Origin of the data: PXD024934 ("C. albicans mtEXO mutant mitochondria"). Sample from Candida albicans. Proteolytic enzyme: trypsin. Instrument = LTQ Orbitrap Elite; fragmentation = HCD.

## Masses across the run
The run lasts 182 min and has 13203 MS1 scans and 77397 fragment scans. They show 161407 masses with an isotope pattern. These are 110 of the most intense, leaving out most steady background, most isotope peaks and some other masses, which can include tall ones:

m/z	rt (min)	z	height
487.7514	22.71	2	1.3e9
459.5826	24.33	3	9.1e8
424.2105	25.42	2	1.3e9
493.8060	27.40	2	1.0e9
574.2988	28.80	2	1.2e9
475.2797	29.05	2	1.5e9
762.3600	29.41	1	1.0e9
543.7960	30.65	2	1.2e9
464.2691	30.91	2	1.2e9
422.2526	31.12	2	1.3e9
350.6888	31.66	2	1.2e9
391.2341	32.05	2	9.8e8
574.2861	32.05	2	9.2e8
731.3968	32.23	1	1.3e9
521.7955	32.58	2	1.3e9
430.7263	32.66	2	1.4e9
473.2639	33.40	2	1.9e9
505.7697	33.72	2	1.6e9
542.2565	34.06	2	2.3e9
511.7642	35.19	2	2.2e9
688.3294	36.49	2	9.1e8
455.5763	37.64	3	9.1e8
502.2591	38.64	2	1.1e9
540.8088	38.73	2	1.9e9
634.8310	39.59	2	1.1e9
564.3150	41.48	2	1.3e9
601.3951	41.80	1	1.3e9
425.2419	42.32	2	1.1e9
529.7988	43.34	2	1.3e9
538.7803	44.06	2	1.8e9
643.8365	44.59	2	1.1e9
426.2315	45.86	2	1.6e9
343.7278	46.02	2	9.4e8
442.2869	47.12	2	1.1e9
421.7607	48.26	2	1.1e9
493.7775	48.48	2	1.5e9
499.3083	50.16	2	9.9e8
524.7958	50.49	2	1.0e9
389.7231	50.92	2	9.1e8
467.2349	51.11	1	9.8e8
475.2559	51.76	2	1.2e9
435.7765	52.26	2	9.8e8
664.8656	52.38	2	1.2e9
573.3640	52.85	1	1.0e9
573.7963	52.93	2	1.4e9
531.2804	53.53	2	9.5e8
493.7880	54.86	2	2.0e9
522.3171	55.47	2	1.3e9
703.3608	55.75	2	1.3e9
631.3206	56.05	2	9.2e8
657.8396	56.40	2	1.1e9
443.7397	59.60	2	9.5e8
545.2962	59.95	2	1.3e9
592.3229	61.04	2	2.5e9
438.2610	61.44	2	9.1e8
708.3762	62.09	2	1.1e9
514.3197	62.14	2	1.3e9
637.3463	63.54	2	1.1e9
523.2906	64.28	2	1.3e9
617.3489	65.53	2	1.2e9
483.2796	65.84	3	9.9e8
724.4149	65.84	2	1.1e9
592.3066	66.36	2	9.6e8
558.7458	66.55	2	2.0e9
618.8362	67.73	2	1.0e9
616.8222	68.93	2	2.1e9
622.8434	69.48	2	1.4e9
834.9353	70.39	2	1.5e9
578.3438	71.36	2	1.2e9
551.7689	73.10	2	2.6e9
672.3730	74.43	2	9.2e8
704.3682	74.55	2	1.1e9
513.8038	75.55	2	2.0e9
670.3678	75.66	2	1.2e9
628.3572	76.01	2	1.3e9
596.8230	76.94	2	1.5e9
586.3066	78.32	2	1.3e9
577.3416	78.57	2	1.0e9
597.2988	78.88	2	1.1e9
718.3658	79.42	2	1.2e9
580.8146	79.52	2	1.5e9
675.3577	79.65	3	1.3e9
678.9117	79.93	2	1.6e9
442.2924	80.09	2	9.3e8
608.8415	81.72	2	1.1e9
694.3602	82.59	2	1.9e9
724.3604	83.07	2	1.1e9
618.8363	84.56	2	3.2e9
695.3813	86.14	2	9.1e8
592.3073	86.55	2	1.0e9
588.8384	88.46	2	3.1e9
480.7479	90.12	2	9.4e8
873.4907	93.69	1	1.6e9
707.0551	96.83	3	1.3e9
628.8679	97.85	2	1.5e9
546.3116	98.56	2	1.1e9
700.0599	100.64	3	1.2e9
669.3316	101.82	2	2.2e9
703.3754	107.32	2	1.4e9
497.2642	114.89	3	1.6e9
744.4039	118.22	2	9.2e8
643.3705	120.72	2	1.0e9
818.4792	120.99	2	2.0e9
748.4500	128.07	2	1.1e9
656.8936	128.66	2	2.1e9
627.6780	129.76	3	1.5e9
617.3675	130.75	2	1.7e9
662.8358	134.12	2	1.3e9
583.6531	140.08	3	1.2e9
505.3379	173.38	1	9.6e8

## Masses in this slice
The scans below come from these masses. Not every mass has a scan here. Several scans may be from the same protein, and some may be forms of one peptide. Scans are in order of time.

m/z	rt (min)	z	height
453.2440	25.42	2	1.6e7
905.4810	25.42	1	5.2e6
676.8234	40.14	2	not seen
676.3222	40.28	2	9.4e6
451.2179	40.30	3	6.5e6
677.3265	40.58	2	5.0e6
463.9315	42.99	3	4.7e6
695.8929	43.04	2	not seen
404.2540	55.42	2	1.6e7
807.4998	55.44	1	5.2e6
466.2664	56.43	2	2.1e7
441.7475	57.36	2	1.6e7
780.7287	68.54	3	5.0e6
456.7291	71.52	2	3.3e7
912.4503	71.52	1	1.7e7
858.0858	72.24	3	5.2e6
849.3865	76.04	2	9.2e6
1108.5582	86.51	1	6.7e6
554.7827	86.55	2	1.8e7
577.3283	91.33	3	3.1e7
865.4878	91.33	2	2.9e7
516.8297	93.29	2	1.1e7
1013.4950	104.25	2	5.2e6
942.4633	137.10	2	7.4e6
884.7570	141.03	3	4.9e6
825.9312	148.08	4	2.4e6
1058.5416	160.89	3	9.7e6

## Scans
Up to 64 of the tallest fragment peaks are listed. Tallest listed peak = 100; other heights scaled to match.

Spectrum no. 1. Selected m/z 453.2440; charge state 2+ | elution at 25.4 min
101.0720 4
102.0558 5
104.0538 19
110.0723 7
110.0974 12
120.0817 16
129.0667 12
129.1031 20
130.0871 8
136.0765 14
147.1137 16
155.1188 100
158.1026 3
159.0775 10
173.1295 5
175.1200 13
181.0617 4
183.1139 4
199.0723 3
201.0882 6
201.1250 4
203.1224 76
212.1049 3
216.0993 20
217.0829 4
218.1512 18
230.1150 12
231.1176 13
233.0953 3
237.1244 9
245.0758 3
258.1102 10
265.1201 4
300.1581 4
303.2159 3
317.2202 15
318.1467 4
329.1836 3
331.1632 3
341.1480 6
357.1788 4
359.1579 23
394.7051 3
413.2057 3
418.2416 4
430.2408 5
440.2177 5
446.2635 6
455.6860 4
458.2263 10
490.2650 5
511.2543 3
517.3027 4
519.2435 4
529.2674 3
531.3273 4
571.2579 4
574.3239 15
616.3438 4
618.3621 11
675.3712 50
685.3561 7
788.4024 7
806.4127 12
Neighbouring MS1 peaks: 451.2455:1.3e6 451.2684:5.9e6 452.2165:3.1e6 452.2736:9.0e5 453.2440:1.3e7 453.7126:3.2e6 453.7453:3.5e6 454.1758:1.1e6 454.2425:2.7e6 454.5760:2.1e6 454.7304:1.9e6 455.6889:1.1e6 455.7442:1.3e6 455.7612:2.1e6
ID: VMTGAEVAK (confidence 0.99)
Protein: NADH:ubiquinone oxidoreductase intermediate-associated protein 30 domain-containing protein (CAALFM_C101630WA, A0A1D8PCJ4)
Labelled peaks:
mz,ion
147.1137,y1 +K
218.1512,y2 +A
317.2202,y3 +V
446.2635,y4 +E
517.3027,y5 +A
574.3239,y6 +G
675.3712,y7 +T
806.4127,y8 +M
231.1176,b2 +VM
129.1031,y1-H2O
130.0871,y1-NH3
201.1250,y2-NH3
329.1836,y7-H2O(2+)
788.4024,y8-H2O
394.7051,y8-H2O(2+)
571.2579,b6-H2O
203.1224,a2
212.1049,internal TGA-H2O
230.1150,internal TGA
258.1102,internal GAE
300.1581,internal AEV
357.1788,internal GAEV
359.1579,internal TGAE
102.0558,E immonium
104.0538,M immonium

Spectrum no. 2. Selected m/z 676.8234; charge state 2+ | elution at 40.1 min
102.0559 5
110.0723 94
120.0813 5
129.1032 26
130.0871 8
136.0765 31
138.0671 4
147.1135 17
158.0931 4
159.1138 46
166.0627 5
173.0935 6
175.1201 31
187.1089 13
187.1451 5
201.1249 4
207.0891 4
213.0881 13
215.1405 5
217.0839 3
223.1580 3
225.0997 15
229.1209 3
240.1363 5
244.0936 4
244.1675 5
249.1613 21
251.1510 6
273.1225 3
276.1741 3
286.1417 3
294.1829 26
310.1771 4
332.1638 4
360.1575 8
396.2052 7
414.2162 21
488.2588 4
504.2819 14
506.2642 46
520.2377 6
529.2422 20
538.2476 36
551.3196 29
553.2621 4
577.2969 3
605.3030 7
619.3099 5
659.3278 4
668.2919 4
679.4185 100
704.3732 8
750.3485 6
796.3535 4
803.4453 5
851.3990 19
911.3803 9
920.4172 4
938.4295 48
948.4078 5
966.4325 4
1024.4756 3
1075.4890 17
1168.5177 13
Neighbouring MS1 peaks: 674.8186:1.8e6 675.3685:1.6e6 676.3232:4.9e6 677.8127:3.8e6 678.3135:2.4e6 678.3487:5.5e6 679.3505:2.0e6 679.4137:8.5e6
ID: YIHSTMDTIDR isolated at M+1 (confidence 0.99)
Protein: Peptide hydrolase (CAALFM_C105670WA, Q5AA00)
Labelled peaks:
mz,ion
175.1201,y1 +R
504.2819,y4 +TID
619.3099,y5 +D
750.3485,y6 +M
851.3990,y7 +T
938.4295,y8 +S
1075.4890,y9 +H
538.2476,y9(2+)
414.2162,b3 +YIH
158.0931,y1-NH3
273.1225,y2-NH3
920.4172,y8-H2O
529.2422,y9-H2O(2+)
396.2052,b3-H2O
249.1613,a2
187.1451,internal TI-CO
201.1249,internal ID-CO
207.0891,internal HS-H2O
215.1405,internal TI
217.0839,internal DT
223.1580,internal IH-CO
225.0997,internal HS
229.1209,internal ID
251.1510,internal IH
110.0723,H immonium
136.0765,Y immonium

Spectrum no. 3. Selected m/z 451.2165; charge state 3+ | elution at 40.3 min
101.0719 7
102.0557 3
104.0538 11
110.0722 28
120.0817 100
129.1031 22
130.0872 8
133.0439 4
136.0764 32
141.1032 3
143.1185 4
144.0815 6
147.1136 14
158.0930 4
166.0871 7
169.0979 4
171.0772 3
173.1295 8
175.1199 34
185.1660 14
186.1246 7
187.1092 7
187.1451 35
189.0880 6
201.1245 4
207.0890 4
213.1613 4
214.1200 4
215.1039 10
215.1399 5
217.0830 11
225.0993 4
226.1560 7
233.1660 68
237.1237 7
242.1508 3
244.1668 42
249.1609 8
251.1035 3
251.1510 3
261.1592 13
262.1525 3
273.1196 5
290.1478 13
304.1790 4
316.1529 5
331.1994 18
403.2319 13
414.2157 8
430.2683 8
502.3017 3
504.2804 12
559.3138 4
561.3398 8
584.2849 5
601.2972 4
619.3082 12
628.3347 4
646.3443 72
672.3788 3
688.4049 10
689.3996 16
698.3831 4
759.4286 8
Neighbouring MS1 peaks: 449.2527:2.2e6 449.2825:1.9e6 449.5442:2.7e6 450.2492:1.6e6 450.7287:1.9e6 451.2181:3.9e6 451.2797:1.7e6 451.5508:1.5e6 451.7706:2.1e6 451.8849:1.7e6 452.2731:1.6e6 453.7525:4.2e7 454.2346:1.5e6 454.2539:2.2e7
ID: YIHSTMDTIDR (confidence 0.95)
Protein: Peptide hydrolase (CAALFM_C105670WA, Q5AA00)
Labelled peaks:
mz,ion
175.1199,y1 +R
290.1478,y2 +D
403.2319,y3 +I
504.2804,y4 +T
619.3082,y5 +D
414.2157,b3 +YIH
158.0930,y1-NH3
273.1196,y2-NH3
601.2972,y5-H2O
584.2849,b5-H2O
249.1609,a2
104.0538,M immonium
110.0722,H immonium
136.0764,Y immonium

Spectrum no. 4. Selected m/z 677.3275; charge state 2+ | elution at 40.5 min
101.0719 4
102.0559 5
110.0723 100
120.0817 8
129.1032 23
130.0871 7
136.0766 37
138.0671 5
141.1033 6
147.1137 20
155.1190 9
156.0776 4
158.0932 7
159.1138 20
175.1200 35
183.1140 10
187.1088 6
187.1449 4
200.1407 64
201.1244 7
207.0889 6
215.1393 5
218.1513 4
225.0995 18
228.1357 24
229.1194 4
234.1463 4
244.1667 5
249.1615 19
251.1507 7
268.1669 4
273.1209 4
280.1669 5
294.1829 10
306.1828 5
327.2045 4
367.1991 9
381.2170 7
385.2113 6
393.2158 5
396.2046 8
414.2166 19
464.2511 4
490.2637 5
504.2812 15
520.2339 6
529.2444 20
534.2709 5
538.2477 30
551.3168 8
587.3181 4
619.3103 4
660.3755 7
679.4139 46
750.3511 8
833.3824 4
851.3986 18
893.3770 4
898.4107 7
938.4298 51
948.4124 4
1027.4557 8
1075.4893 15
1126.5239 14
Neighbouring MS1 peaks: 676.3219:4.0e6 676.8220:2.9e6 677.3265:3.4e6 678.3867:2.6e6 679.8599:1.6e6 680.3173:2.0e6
ID: YIHSTMDTIDR isolated at M+2 (confidence 0.99)
Protein: Peptide hydrolase (CAALFM_C105670WA, Q5AA00)
Labelled peaks:
mz,ion
175.1200,y1 +R
504.2812,y4 +TID
619.3103,y5 +D
750.3511,y6 +M
851.3986,y7 +T
938.4298,y8 +S
1075.4893,y9 +H
538.2477,y9(2+)
414.2166,b3 +YIH
158.0932,y1-NH3
273.1209,y2-NH3
833.3824,y7-H2O
529.2444,y9-H2O(2+)
396.2046,b3-H2O
249.1615,a2
187.1449,internal TI-CO
201.1244,internal ID-CO
207.0889,internal HS-H2O
215.1393,internal TI
225.0995,internal HS
229.1194,internal ID
251.1507,internal IH
110.0723,H immonium
136.0766,Y immonium

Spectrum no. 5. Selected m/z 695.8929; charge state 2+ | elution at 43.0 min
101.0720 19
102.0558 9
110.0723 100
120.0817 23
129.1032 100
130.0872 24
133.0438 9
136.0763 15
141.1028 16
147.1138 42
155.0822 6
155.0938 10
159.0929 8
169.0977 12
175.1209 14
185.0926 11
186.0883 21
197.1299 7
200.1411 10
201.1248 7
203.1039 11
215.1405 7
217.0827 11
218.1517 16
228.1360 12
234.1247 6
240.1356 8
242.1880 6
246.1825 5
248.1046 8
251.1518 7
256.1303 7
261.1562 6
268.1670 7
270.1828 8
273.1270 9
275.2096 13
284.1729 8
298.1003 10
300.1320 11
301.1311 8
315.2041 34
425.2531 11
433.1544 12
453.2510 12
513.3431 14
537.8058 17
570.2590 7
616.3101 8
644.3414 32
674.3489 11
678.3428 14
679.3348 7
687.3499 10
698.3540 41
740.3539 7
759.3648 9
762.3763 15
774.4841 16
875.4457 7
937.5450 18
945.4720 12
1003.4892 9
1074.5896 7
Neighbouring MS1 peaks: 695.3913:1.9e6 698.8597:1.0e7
ID: TTLHYAVSELKK isolated at M+1 (confidence 0.99)
Protein: Hypoxanthine phosphoribosyltransferase (HPT1, A0A1D8PGN7)
Labelled peaks:
mz,ion
147.1138,y1 +K
275.2096,y2 +K
774.4841,y7
937.5450,y8 +Y
1074.5896,y9 +H
537.8058,y9(2+)
203.1039,b2 +TT
453.2510,b4 +LH
616.3101,b5 +Y
687.3499,b6 +A
129.1032,y1-H2O
130.0872,y1-NH3
185.0926,b2-H2O
425.2531,a4
102.0558,E immonium
110.0723,H immonium
136.0763,Y immonium

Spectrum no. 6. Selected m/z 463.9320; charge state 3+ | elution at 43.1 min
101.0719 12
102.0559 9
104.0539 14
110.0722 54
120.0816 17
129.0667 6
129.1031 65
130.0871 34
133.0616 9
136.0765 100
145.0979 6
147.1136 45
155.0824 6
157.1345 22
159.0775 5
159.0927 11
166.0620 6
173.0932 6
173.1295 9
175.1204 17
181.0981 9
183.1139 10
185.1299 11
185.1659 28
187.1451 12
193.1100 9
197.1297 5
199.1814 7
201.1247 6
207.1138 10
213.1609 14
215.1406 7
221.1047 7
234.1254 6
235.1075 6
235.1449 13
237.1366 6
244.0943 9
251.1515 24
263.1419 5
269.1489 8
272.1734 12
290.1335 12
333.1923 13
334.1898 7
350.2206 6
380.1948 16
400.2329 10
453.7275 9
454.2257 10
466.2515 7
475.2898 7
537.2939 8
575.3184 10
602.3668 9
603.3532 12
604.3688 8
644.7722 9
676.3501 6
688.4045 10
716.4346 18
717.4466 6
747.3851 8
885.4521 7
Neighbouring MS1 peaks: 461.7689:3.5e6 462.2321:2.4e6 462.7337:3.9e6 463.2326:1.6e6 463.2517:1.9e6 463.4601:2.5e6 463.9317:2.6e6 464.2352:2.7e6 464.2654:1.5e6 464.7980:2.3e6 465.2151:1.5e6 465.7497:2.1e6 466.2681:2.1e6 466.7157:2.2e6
ID: TTLHYAVSELKK (confidence 0.60)
Protein: Hypoxanthine phosphoribosyltransferase (HPT1, A0A1D8PGN7), if the peptide is right
Labelled peaks:
mz,ion
147.1136,y1 +K
604.3688,y5
129.1031,y1-H2O
130.0871,y1-NH3
102.0559,E immonium
110.0722,H immonium
136.0765,Y immonium

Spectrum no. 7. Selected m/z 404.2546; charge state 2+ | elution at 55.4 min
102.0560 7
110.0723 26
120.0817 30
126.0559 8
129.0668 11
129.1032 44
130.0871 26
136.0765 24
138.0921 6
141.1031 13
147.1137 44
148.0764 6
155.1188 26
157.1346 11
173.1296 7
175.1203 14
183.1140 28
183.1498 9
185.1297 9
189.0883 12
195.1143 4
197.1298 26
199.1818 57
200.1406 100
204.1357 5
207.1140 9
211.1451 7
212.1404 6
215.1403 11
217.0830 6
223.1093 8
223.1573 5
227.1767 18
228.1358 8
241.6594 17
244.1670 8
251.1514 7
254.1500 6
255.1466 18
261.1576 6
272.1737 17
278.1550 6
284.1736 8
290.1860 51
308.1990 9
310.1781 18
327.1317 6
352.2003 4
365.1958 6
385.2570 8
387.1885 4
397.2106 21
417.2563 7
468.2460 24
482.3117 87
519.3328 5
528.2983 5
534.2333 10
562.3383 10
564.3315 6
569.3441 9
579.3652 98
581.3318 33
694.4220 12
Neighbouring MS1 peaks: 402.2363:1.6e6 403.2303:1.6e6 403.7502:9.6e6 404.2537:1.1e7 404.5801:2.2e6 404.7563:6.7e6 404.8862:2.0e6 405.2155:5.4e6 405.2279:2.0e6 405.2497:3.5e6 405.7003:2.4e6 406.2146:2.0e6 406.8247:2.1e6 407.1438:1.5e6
ID: LLIASYK (confidence 0.99)
Protein: Peptide hydrolase (CAALFM_C105670WA, Q5AA00)
Labelled peaks:
mz,ion
147.1137,y1 +K
310.1781,y2 +Y
397.2106,y3 +S
468.2460,y4 +A
581.3318,y5 +I
694.4220,y6 +L
227.1767,b2 +LL
129.1032,y1-H2O
130.0871,y1-NH3
199.1818,a2
136.0765,Y immonium

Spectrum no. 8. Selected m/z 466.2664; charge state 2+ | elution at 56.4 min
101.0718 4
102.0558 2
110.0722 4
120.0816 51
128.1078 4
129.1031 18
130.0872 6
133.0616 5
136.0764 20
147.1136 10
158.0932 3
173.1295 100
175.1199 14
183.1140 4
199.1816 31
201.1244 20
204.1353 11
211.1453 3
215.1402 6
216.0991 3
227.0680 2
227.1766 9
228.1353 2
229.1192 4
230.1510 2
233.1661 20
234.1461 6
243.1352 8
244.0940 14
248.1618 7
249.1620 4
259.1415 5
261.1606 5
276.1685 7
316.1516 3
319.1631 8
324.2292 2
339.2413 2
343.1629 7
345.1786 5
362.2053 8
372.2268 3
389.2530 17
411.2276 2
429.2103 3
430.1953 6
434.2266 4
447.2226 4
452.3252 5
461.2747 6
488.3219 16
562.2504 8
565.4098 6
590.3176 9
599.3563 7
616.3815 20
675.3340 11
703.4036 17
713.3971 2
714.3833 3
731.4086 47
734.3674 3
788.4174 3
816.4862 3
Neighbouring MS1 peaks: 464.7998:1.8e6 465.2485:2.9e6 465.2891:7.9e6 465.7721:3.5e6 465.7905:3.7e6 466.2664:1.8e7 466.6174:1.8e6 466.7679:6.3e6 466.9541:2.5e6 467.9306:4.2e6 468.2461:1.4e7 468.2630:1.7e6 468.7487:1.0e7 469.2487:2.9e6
ID: SLDQVLTR (confidence 0.99)
Protein: NADH:ubiquinone oxidoreductase intermediate-associated protein 30 domain-containing protein (CAALFM_C101630WA, A0A1D8PCJ4)
Labelled peaks:
mz,ion
175.1199,y1 +R
276.1685,y2 +T
389.2530,y3 +L
488.3219,y4 +V
616.3815,y5 +Q
731.4086,y6 +D
201.1244,b2 +SL
316.1516,b3 +D
158.0932,y1-NH3
259.1415,y2-NH3
372.2268,y3-NH3
599.3563,y5-NH3
713.3971,y6-H2O
714.3833,y6-NH3
183.1140,b2-H2O
173.1295,a2
215.1402,internal LT
216.0991,internal DQ-CO
228.1353,internal QV
229.1192,internal LD
244.0940,internal DQ
343.1629,internal DQV
101.0718,Q immonium
Probably mixed in: IIIEVNTK, 2+, precursor 465.29. Ions: y1 147.1136, b2 227.1766, y2 248.1618, y3 362.2053, y4 461.2747, y5 590.3176, y6 703.4036, y7 816.4862

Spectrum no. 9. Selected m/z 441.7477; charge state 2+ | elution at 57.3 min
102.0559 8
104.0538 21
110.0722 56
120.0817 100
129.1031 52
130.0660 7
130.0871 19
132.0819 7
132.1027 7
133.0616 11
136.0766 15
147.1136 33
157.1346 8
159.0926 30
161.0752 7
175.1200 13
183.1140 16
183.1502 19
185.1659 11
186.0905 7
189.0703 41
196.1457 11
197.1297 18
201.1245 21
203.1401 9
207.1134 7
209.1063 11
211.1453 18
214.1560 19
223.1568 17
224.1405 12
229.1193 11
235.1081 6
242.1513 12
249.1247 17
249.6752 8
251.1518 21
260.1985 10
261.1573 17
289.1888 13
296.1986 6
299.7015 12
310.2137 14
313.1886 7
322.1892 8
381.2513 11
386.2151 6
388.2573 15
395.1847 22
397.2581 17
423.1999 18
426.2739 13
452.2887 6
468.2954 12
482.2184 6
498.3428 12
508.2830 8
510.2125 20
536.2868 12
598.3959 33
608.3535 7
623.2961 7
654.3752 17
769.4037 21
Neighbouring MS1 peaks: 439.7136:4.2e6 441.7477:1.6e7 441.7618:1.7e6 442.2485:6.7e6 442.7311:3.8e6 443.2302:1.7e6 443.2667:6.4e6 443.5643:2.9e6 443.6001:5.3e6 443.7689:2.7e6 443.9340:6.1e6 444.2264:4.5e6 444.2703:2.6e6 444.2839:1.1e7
ID: LDWAHIK (confidence 0.99)
Protein: Peptide hydrolase (CAALFM_C105670WA, Q5AA00)
Labelled peaks:
mz,ion
147.1136,y1 +K
260.1985,y2 +I
397.2581,y3 +H
468.2954,y4 +A
654.3752,y5 +W
769.4037,y6 +D
229.1193,b2 +LD
623.2961,b5 +WAH
129.1031,y1-H2O
130.0871,y1-NH3
201.1245,a2
322.1892,internal AHI
395.1847,internal WAH
510.2125,internal DWAH
110.0722,H immonium
159.0926,W immonium

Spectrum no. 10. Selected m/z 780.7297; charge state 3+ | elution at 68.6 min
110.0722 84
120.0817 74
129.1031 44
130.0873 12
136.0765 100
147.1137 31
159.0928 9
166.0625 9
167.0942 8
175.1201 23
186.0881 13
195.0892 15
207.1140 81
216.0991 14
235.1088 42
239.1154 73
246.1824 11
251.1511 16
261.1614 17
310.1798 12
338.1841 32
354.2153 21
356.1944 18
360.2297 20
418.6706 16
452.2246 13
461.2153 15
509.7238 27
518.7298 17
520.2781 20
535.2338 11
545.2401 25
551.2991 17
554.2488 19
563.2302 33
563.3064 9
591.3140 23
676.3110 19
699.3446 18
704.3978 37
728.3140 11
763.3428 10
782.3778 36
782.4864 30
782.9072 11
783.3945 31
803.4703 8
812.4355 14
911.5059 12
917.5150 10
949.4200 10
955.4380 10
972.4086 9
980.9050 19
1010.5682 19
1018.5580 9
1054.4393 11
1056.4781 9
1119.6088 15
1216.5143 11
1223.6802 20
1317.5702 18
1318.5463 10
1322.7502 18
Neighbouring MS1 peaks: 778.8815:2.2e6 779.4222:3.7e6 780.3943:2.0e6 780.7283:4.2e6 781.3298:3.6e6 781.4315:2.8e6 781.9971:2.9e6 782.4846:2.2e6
ID: no confident match

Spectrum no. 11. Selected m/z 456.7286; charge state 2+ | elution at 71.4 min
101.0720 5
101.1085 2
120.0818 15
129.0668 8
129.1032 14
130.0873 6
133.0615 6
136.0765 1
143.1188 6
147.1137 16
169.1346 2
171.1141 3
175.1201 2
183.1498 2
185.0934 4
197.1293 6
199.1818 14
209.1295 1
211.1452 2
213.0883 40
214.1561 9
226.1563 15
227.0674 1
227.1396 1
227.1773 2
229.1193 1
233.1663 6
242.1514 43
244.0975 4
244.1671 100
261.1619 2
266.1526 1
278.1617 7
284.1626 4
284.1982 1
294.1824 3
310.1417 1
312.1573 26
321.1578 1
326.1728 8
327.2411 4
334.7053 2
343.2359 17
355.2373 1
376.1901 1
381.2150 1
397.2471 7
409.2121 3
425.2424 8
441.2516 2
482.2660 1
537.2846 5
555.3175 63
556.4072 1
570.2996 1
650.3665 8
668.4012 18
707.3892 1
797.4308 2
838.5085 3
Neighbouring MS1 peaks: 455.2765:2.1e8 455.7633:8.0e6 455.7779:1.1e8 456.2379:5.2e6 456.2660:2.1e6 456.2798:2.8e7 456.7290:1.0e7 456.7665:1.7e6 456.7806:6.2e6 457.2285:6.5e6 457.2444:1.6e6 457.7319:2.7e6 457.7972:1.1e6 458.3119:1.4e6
ID: DQVEFFK (confidence 0.90)
Protein: Aconitate hydratase, mitochondrial (ACO2, A0A1D8PT27)
Labelled peaks:
mz,ion
147.1137,y1 +K
294.1824,y2 +F
441.2516,y3 +F
570.2996,y4 +E
797.4308,y6 +QV
244.0975,b2 +DQ
129.1032,y1-H2O
130.0873,y1-NH3
326.1728,y5-H2O(2+)
227.0674,b2-NH3
101.0720,Q immonium
101.1085,K immonium
120.0818,F immonium
Probably mixed in: AGIIPDVPK, 2+, precursor 455.28. Ions: b2 129.0668, b3 242.1514, y2 244.1671, y3 343.2359, b4 355.2373, y5 555.3175, y6 668.4012, y8 838.5085

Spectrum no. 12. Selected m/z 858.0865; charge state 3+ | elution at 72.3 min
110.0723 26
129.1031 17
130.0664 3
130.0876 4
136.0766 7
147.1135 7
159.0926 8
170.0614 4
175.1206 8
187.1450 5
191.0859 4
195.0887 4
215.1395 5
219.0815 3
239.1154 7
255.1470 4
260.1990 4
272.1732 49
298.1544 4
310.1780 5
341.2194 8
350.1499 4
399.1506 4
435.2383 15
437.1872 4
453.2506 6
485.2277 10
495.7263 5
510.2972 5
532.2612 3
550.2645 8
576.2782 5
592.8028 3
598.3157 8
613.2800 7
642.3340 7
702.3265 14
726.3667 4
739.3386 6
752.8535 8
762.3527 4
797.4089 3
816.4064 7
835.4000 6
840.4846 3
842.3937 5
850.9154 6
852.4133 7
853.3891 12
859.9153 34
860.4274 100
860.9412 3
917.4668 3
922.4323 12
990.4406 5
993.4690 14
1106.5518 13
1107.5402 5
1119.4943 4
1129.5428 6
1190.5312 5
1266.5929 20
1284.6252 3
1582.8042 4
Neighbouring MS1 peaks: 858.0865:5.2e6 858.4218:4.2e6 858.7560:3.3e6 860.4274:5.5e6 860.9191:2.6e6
ID: WKDESRPWVVVAEHNYGEGSAR (confidence 0.90)
Protein: Aconitate hydratase, mitochondrial (ACO2, A0A1D8PT27)
Labelled peaks:
mz,ion
175.1206,y1 +R
576.2782,y6
739.3386,y7 +Y
853.3891,y8 +N
990.4406,y9 +H
495.7263,y9(2+)
1119.4943,y10 +E
1190.5312,y11 +A
1129.5428,y20(2+)
592.8028,b9(2+)
642.3340,b10(2+) +V
1582.8042,b13 +VAE
860.4274,b14(2+) +H
917.4668,b15(2+) +N
298.1544,b2-NH3
852.4133,precursor-NH3(3+)
110.0723,H immonium
136.0766,Y immonium
159.0926,W immonium

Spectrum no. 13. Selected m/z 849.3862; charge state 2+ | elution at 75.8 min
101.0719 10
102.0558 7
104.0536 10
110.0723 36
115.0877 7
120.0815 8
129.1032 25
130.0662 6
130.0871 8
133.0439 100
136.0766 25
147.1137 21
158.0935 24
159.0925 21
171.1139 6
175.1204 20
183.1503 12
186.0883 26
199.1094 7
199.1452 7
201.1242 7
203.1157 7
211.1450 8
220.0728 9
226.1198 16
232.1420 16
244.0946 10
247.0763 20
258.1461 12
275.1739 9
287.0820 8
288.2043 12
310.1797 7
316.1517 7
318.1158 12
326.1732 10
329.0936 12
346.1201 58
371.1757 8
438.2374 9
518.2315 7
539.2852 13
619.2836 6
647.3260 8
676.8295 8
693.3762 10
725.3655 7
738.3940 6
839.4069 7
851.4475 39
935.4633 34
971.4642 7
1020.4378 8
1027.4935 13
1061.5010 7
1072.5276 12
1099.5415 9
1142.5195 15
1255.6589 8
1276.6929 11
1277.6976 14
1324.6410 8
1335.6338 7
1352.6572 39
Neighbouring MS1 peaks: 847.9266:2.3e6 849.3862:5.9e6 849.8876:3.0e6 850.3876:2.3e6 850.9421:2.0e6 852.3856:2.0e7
ID: NAC(+57.02)PLDSTNWTYQK (confidence 0.99)
Protein: SCF ubiquitin ligase complex subunit (HRT1, A0A1D8PJL5)
Labelled peaks:
mz,ion
147.1137,y1 +K
275.1739,y2 +Q
438.2374,y3 +Y
539.2852,y4 +T
725.3655,y5 +W
839.4069,y6 +N
1027.4935,y8 +ST
1142.5195,y9 +D
1352.6572,y11 +PL
676.8295,y11(2+)
186.0883,b2 +NA
346.1201,b3 +C(+57.02)
129.1032,y1-H2O
130.0871,y1-NH3
258.1461,y2-NH3
1335.6338,y11-NH3
329.0936,b3-NH3
158.0935,a2
316.1517,internal LDS
326.1732,internal PLD
371.1757,internal C(+57.02)PL
101.0719,Q immonium
133.0439,C(cam) immonium
136.0766,Y immonium
159.0925,W immonium

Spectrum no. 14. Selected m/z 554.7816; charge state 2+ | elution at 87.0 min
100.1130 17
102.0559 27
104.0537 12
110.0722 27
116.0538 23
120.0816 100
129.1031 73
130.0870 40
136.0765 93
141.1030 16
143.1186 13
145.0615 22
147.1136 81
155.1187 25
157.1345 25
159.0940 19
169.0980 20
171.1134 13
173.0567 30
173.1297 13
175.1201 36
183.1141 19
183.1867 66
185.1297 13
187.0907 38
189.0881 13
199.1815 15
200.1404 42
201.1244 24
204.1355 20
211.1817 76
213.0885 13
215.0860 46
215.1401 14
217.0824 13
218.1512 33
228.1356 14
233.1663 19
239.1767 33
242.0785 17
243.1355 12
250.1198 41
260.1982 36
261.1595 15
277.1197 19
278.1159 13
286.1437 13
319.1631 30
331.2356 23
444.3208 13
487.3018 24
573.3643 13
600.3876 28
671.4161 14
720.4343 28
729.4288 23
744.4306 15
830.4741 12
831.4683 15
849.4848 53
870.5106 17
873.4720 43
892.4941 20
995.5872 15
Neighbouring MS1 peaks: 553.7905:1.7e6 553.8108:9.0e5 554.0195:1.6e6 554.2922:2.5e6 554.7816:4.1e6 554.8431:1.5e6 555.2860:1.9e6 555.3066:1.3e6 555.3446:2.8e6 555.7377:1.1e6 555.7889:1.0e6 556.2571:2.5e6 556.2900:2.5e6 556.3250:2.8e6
ID: DGSEFEILAK (confidence 0.99)
Protein: Aconitate hydratase, mitochondrial (ACO2, A0A1D8PT27)
Labelled peaks:
mz,ion
147.1136,y1 +K
218.1512,y2 +A
331.2356,y3 +L
444.3208,y4 +I
573.3643,y5 +E
720.4343,y6 +F
849.4848,y7 +E
173.0567,b2 +DG
129.1031,y1-H2O
130.0870,y1-NH3
200.1404,y2-H2O
201.1244,y2-NH3
831.4683,y7-H2O
242.0785,b3-H2O
145.0615,a2
102.0559,E immonium
120.0816,F immonium

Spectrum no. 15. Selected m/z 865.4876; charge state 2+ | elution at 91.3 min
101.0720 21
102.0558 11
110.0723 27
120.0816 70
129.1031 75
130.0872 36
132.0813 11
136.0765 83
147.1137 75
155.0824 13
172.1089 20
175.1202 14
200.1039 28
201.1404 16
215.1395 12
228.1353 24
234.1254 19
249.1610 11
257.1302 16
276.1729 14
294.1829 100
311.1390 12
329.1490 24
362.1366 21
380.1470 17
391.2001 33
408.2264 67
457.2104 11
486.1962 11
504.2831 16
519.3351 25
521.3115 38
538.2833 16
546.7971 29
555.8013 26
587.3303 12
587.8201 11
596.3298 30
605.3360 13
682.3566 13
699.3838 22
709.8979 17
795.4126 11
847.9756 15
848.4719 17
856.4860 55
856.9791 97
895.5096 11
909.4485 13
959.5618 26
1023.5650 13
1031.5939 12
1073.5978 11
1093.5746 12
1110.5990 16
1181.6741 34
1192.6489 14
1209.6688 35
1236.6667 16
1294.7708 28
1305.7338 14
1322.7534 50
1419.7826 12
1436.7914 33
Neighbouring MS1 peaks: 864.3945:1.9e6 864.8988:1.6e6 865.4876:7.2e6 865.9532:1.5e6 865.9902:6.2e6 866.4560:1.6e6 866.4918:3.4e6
ID: QAELTRPVQSVLNFK (confidence 0.99)
Protein: NADH:ubiquinone oxidoreductase intermediate-associated protein 30 domain-containing protein (CAALFM_C101630WA, A0A1D8PCJ4)
Labelled peaks:
mz,ion
147.1137,y1 +K
294.1829,y2 +F
408.2264,y3 +N
521.3115,y4 +L
1031.5939,y9
200.1039,b2 +QA
329.1490,b3 +E
699.3838,b6 +LTR
895.5096,b8 +PV
1023.5650,b9 +Q
1110.5990,b10 +S
555.8013,b10(2+)
1209.6688,b11 +V
605.3360,b11(2+)
1322.7534,b12 +L
1436.7914,b13 +N
129.1031,y1-H2O
130.0872,y1-NH3
276.1729,y2-H2O
391.2001,y3-NH3
504.2831,y4-NH3
311.1390,b3-H2O
682.3566,b6-NH3
1093.5746,b10-NH3
546.7971,b10-H2O(2+)
1192.6489,b11-NH3
596.3298,b11-H2O(2+)
1305.7338,b12-NH3
709.8979,b13-H2O(2+)
101.0720,a1
172.1089,a2
1181.6741,a11
856.4860,precursor-H2O(2+)
856.9791,precursor-NH3(2+)
215.1395,internal LT
228.1353,internal VQ
102.0558,E immonium
120.0816,F immonium

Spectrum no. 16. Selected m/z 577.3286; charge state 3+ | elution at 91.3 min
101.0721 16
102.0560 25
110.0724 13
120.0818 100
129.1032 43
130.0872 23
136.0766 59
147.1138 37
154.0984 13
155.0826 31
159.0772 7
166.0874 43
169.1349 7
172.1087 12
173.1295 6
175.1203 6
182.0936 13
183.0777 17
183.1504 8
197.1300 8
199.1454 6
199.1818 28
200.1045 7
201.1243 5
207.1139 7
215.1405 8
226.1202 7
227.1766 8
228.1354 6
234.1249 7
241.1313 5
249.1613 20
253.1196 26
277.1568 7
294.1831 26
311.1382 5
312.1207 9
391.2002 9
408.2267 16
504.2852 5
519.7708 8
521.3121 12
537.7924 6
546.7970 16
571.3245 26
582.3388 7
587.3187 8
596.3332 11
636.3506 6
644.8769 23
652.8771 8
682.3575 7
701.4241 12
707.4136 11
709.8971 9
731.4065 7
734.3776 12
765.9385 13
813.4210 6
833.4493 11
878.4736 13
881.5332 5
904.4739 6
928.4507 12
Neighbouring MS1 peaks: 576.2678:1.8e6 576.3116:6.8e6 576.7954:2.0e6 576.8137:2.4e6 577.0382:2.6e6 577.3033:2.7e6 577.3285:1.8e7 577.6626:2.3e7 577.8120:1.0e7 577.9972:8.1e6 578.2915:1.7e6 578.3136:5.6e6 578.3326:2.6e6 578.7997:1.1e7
The same neutral mass as scan 15, in a different charge state and at about the same time. Recurring here: that scan's b2, y1, y2, y3 and y4.
ID: QAELTRPVQSVLNFK (confidence 0.99)
Protein: NADH:ubiquinone oxidoreductase intermediate-associated protein 30 domain-containing protein (CAALFM_C101630WA, A0A1D8PCJ4)
Labelled peaks:
mz,ion
147.1138,y1 +K
294.1831,y2 +F
408.2267,y3 +N
521.3121,y4 +L
707.4136,y6 +SV
644.8769,y11(2+)
701.4241,y12(2+) +L
765.9385,y13(2+) +E
200.1045,b2 +QA
129.1032,y1-H2O
130.0872,y1-NH3
277.1568,y2-NH3
391.2002,y3-NH3
504.2852,y4-NH3
182.0936,b2-H2O
183.0777,b2-NH3
311.1382,b3-H2O
312.1207,b3-NH3
682.3575,b6-NH3
878.4736,b8-NH3
546.7970,b10-H2O(2+)
596.3332,b11-H2O(2+)
652.8771,b12-H2O(2+)
709.8971,b13-H2O(2+)
101.0721,a1
172.1087,a2
571.3245,precursor-H2O(3+)
169.1349,internal PV-CO
197.1300,internal PV
215.1405,internal LT
228.1354,internal VQ
102.0560,E immonium
120.0818,F immonium

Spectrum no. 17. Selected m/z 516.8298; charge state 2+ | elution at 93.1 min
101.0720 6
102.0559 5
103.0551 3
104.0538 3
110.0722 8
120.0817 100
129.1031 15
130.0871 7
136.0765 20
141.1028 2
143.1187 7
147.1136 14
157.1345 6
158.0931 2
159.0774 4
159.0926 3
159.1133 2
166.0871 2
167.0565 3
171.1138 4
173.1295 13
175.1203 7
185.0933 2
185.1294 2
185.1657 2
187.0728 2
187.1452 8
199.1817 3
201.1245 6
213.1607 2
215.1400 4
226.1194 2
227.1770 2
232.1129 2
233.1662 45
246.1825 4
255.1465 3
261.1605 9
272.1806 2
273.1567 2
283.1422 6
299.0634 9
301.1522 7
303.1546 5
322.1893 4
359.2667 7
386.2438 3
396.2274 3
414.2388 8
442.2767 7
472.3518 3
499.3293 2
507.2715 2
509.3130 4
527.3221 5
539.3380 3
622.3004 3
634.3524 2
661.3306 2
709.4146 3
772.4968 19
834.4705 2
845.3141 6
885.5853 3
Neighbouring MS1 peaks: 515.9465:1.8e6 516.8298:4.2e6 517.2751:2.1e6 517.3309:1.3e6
ID: FLGGSVILVK (confidence 0.99)
Protein: Aconitate hydratase, mitochondrial (ACO2, A0A1D8PT27)
Labelled peaks:
mz,ion
147.1136,y1 +K
246.1825,y2 +V
359.2667,y3 +L
472.3518,y4 +I
772.4968,y8
885.5853,y9 +L
261.1605,b2 +FL
129.1031,y1-H2O
130.0871,y1-NH3
233.1662,a2
143.1187,internal LG-CO
171.1138,internal LG
185.1657,internal VI-CO
199.1817,internal IL-CO
213.1607,internal VI
227.1770,internal IL
301.1522,internal GGSV
120.0817,F immonium

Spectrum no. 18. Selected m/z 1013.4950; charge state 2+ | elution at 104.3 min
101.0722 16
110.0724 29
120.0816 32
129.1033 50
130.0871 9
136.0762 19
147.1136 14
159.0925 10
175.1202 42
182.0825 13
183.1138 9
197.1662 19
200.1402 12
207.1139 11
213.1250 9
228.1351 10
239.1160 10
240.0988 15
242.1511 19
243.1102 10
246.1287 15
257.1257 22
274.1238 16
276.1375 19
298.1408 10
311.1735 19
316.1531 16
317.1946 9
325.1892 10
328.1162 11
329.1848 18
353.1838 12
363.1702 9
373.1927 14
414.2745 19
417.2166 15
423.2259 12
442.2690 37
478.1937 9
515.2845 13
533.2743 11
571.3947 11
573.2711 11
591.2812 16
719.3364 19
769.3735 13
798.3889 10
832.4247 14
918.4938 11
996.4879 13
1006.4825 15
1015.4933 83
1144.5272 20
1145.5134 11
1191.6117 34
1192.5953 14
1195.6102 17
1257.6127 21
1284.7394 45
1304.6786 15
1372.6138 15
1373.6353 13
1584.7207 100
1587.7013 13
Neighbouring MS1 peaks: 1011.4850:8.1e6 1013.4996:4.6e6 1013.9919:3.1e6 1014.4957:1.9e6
ID: KAELPDDIMNTGNYFAAR (confidence 0.99)
Protein: Hypoxanthine phosphoribosyltransferase (HPT1, A0A1D8PGN7)
Labelled peaks:
mz,ion
175.1202,y1 +R
317.1946,y3 +AA
798.3889,y7
1144.5272,y10 +MNT
1257.6127,y11 +I
1584.7207,y14 +PDD
200.1402,b2 +KA
329.1848,b3 +E
442.2690,b4 +L
769.3735,b7 +PDD
183.1138,b2-NH3
311.1735,b3-H2O
414.2745,a4
328.1162,internal PDD
120.0816,F immonium
136.0762,Y immonium

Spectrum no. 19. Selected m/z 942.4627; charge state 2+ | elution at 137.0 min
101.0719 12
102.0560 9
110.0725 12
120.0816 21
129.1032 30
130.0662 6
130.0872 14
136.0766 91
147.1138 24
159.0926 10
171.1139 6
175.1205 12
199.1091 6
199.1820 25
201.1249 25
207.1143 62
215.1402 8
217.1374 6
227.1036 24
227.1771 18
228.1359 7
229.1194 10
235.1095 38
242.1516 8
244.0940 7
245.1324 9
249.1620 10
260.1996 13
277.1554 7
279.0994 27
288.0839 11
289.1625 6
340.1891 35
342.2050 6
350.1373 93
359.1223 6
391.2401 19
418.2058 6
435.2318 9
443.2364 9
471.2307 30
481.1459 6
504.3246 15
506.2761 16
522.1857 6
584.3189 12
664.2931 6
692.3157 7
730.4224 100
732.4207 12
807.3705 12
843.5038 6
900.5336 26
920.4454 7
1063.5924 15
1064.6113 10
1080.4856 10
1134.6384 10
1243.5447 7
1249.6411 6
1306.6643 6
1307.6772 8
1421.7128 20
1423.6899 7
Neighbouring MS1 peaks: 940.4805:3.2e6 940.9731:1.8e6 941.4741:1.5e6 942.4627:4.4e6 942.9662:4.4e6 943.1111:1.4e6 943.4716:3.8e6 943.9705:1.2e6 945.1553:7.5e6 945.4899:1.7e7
ID: AYDLN(+0.98)GDAYGIPELMIK (confidence 0.98)
Protein: Aconitate hydratase, mitochondrial (ACO2, A0A1D8PT27)
Labelled peaks:
mz,ion
147.1138,y1 +K
260.1996,y2 +I
391.2401,y3 +M
504.3246,y4 +L
730.4224,y6 +PE
843.5038,y7 +I
900.5336,y8 +G
1063.5924,y9 +Y
1134.6384,y10 +A
1306.6643,y12 +GD
1421.7128,y13 +N(+0.98)
235.1095,b2 +AY
350.1373,b3 +D
129.1032,y1-H2O
130.0872,y1-NH3
207.1143,a2
171.1139,internal GI
199.1091,internal PE-CO
201.1249,internal DL-CO
217.1374,internal LM-CO
227.1036,internal PE
229.1194,internal DL
244.0940,internal GDA
245.1324,internal LM
279.0994,internal YD
288.0839,internal N(+0.98)GD
340.1891,internal IPE
359.1223,internal N(+0.98)GDA
471.2307,internal PELM
584.3189,internal PELMI
102.0560,E immonium
136.0766,Y immonium
1307.6772,y12 iso1

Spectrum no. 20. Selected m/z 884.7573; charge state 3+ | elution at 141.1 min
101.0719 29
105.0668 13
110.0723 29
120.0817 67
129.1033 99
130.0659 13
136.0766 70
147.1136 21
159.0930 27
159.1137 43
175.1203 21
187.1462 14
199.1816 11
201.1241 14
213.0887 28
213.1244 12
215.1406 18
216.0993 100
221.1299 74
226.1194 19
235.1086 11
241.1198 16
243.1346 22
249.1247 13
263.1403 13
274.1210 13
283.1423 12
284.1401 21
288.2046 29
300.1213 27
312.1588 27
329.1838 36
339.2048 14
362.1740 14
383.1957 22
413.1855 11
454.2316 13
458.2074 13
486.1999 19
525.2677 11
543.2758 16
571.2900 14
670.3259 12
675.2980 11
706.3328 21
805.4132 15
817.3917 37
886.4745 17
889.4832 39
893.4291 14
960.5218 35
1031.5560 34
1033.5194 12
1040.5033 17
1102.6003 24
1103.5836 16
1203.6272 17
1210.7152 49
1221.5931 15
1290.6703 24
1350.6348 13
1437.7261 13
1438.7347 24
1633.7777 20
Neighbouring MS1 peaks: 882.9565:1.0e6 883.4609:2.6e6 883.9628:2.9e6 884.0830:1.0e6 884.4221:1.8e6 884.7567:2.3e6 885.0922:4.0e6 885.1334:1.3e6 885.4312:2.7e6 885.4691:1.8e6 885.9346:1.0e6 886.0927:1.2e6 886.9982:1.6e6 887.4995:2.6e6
ID: SVPDSWIAYPWESTDIVYHQMK (confidence 0.90)
Protein: Hypoxanthine phosphoribosyltransferase (HPT1, A0A1D8PGN7)
Labelled peaks:
mz,ion
147.1136,y1 +K
543.2758,y4 +HQM
706.3328,y5 +Y
805.4132,y6 +V
1033.5194,y8 +DI
1221.5931,y10 +ST
1350.6348,y11 +E
1633.7777,y13 +PW
817.3917,y13(2+)
129.1033,y1-H2O
159.1137,a2
300.1213,internal PDS
312.1588,internal VPD
413.1855,internal PWE
486.1999,internal PDSW
670.3259,internal PDSWIA
101.0719,Q immonium
110.0723,H immonium
136.0766,Y immonium
159.0930,W immonium

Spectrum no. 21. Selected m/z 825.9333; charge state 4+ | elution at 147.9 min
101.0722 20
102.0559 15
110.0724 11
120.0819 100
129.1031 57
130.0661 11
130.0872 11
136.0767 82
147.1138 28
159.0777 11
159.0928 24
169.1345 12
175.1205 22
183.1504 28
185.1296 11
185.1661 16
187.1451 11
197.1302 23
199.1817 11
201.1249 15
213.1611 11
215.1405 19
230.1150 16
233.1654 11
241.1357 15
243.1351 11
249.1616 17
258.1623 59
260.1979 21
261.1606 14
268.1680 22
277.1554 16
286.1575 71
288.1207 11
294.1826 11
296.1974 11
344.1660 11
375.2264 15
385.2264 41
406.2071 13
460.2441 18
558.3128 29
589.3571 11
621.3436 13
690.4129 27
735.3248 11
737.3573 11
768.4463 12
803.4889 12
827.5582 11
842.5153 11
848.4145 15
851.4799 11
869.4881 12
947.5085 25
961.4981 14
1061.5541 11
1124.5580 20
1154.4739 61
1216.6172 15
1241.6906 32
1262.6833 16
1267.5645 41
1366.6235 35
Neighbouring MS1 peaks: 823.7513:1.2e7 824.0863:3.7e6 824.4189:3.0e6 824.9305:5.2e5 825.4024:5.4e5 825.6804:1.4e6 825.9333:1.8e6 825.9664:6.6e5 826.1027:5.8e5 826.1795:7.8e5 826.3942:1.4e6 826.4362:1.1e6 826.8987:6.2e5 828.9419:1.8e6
ID: KQGMLPLTFADEADYDKISSGDLLTTIDLK isolated at M+2 (confidence 0.90)
Protein: Aconitate hydratase, mitochondrial (ACO2, A0A1D8PT27)
Labelled peaks:
mz,ion
147.1138,y1 +K
260.1979,y2 +L
375.2264,y3 +D
589.3571,y5 +TI
690.4129,y6 +T
803.4889,y7 +L
1262.6833,y12
558.3128,b5
768.4463,b7 +PL
869.4881,b8 +T
129.1031,y1-H2O
130.0872,y1-NH3
851.4799,b8-H2O
101.0722,Q immonium
102.0559,E immonium
120.0819,F immonium
136.0767,Y immonium

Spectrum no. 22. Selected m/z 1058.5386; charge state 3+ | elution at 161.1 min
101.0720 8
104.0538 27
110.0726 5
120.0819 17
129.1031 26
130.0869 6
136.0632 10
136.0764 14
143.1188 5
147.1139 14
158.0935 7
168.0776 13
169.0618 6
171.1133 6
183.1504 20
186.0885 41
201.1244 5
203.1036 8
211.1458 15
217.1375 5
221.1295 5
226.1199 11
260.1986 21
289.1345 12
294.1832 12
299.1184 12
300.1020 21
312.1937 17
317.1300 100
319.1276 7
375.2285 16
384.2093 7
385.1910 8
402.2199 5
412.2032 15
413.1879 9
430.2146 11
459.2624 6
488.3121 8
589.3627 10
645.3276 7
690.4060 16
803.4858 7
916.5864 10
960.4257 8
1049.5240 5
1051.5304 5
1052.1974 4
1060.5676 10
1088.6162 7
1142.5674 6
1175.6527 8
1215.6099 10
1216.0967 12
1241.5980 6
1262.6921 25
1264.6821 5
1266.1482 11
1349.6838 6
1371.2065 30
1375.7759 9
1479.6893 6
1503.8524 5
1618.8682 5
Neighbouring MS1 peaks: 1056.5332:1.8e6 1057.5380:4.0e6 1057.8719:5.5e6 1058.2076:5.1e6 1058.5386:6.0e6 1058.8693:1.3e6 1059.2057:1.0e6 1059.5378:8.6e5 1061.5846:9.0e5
ID: QGMLPLTFADEADYDKISSGDLLTTIDLK isolated at M+3 (confidence 0.99)
Protein: Aconitate hydratase, mitochondrial (ACO2, A0A1D8PT27)
Labelled peaks:
mz,ion
147.1139,y1 +K
260.1986,y2 +L
375.2285,y3 +D
488.3121,y4 +I
589.3627,y5 +T
690.4060,y6 +T
803.4858,y7 +L
916.5864,y8 +L
1088.6162,y10 +GD
1175.6527,y11 +S
1262.6921,y12 +S
1375.7759,y13 +I
1503.8524,y14 +K
1618.8682,y15 +D
1215.6099,y22(2+)
1266.1482,y23(2+) +T
1371.2065,y25(2+) +PL
186.0885,b2 +QG
317.1300,b3 +M
430.2146,b4 +L
129.1031,y1-H2O
130.0869,y1-NH3
168.0776,b2-H2O
169.0618,b2-NH3
299.1184,b3-H2O
300.1020,b3-NH3
412.2032,b4-H2O
413.1879,b4-NH3
101.0720,a1
158.0935,a2
289.1345,a3
402.2199,a4
1051.5304,precursor-H2O(3+)
183.1504,internal LP-CO
201.1244,internal IS
203.1036,internal TT
211.1458,internal LP
294.1832,internal PLT-H2O
312.1937,internal PLT
459.2624,internal PLTF
645.3276,internal PLTFAD
104.0538,M immonium
120.0819,F immonium
136.0764,Y immonium

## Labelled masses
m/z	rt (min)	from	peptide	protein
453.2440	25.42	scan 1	VMTGAEVAK	NADH:ubiquinone oxidoreductase intermediate-associated protein 30 domain-containing protein (A0A1D8PCJ4)
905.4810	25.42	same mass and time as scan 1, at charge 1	VMTGAEVAK	NADH:ubiquinone oxidoreductase intermediate-associated protein 30 domain-containing protein (A0A1D8PCJ4)
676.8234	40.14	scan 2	YIHSTMDTIDR isolated at M+1	Peptide hydrolase (Q5AA00)
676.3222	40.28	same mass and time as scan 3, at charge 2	YIHSTMDTIDR	Peptide hydrolase (Q5AA00)
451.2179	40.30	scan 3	YIHSTMDTIDR	Peptide hydrolase (Q5AA00)
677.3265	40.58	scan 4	YIHSTMDTIDR isolated at M+2	Peptide hydrolase (Q5AA00)
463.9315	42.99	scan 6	TTLHYAVSELKK (uncertain)	HPT1, if the peptide is right
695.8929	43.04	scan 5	TTLHYAVSELKK isolated at M+1	HPT1
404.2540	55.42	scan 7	LLIASYK	Peptide hydrolase (Q5AA00)
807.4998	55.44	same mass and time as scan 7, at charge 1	LLIASYK	Peptide hydrolase (Q5AA00)
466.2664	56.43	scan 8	SLDQVLTR	NADH:ubiquinone oxidoreductase intermediate-associated protein 30 domain-containing protein (A0A1D8PCJ4)
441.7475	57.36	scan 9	LDWAHIK	Peptide hydrolase (Q5AA00)
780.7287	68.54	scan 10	unknown	-
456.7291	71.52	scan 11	DQVEFFK	ACO2
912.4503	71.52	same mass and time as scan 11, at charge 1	DQVEFFK	ACO2
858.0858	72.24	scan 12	WKDESRPWVVVAEHNYGEGSAR	ACO2
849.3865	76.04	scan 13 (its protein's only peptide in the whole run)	NAC(+57.02)PLDSTNWTYQK	HRT1 (rests on one peptide)
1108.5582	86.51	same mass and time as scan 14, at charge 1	DGSEFEILAK	ACO2
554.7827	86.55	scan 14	DGSEFEILAK	ACO2
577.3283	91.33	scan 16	QAELTRPVQSVLNFK	NADH:ubiquinone oxidoreductase intermediate-associated protein 30 domain-containing protein (A0A1D8PCJ4)
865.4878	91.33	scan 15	QAELTRPVQSVLNFK	NADH:ubiquinone oxidoreductase intermediate-associated protein 30 domain-containing protein (A0A1D8PCJ4)
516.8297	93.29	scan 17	FLGGSVILVK	ACO2
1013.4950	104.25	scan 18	KAELPDDIMNTGNYFAAR	HPT1
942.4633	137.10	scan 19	AYDLN(+0.98)GDAYGIPELMIK	ACO2
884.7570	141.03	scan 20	SVPDSWIAYPWESTDIVYHQMK	HPT1
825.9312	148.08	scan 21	KQGMLPLTFADEADYDKISSGDLLTTIDLK isolated at M+2	ACO2
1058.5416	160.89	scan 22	QGMLPLTFADEADYDKISSGDLLTTIDLK isolated at M+3	ACO2

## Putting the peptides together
- Scans 1, 8, 15 and 16: 3 peptides of NADH:ubiquinone oxidoreductase intermediate-associated protein 30 domain-containing protein (CAALFM_C101630WA, A0A1D8PCJ4). These scans cover residues 18-32, 38-45 and 207-215 of its 227 residues.
- Scans 2, 3, 4, 7 and 9: 3 peptides of Peptide hydrolase (CAALFM_C105670WA, Q5AA00). These scans cover residues 248-254 and 380-397 of its 417 residues.
- Scans 5, 18 and 20: 3 peptides of Hypoxanthine phosphoribosyltransferase (HPT1, A0A1D8PGN7). These scans cover residues 116-127 and 158-197 of its 213 residues. Scan 6 may belong here too.
- Scans 11, 12, 14, 17, 19, 21 and 22: 7 peptides of Aconitate hydratase, mitochondrial (ACO2, A0A1D8PT27). These scans cover residues 637-675, 684-693, 705-734, 755-764 and 770-776 of its 791 residues.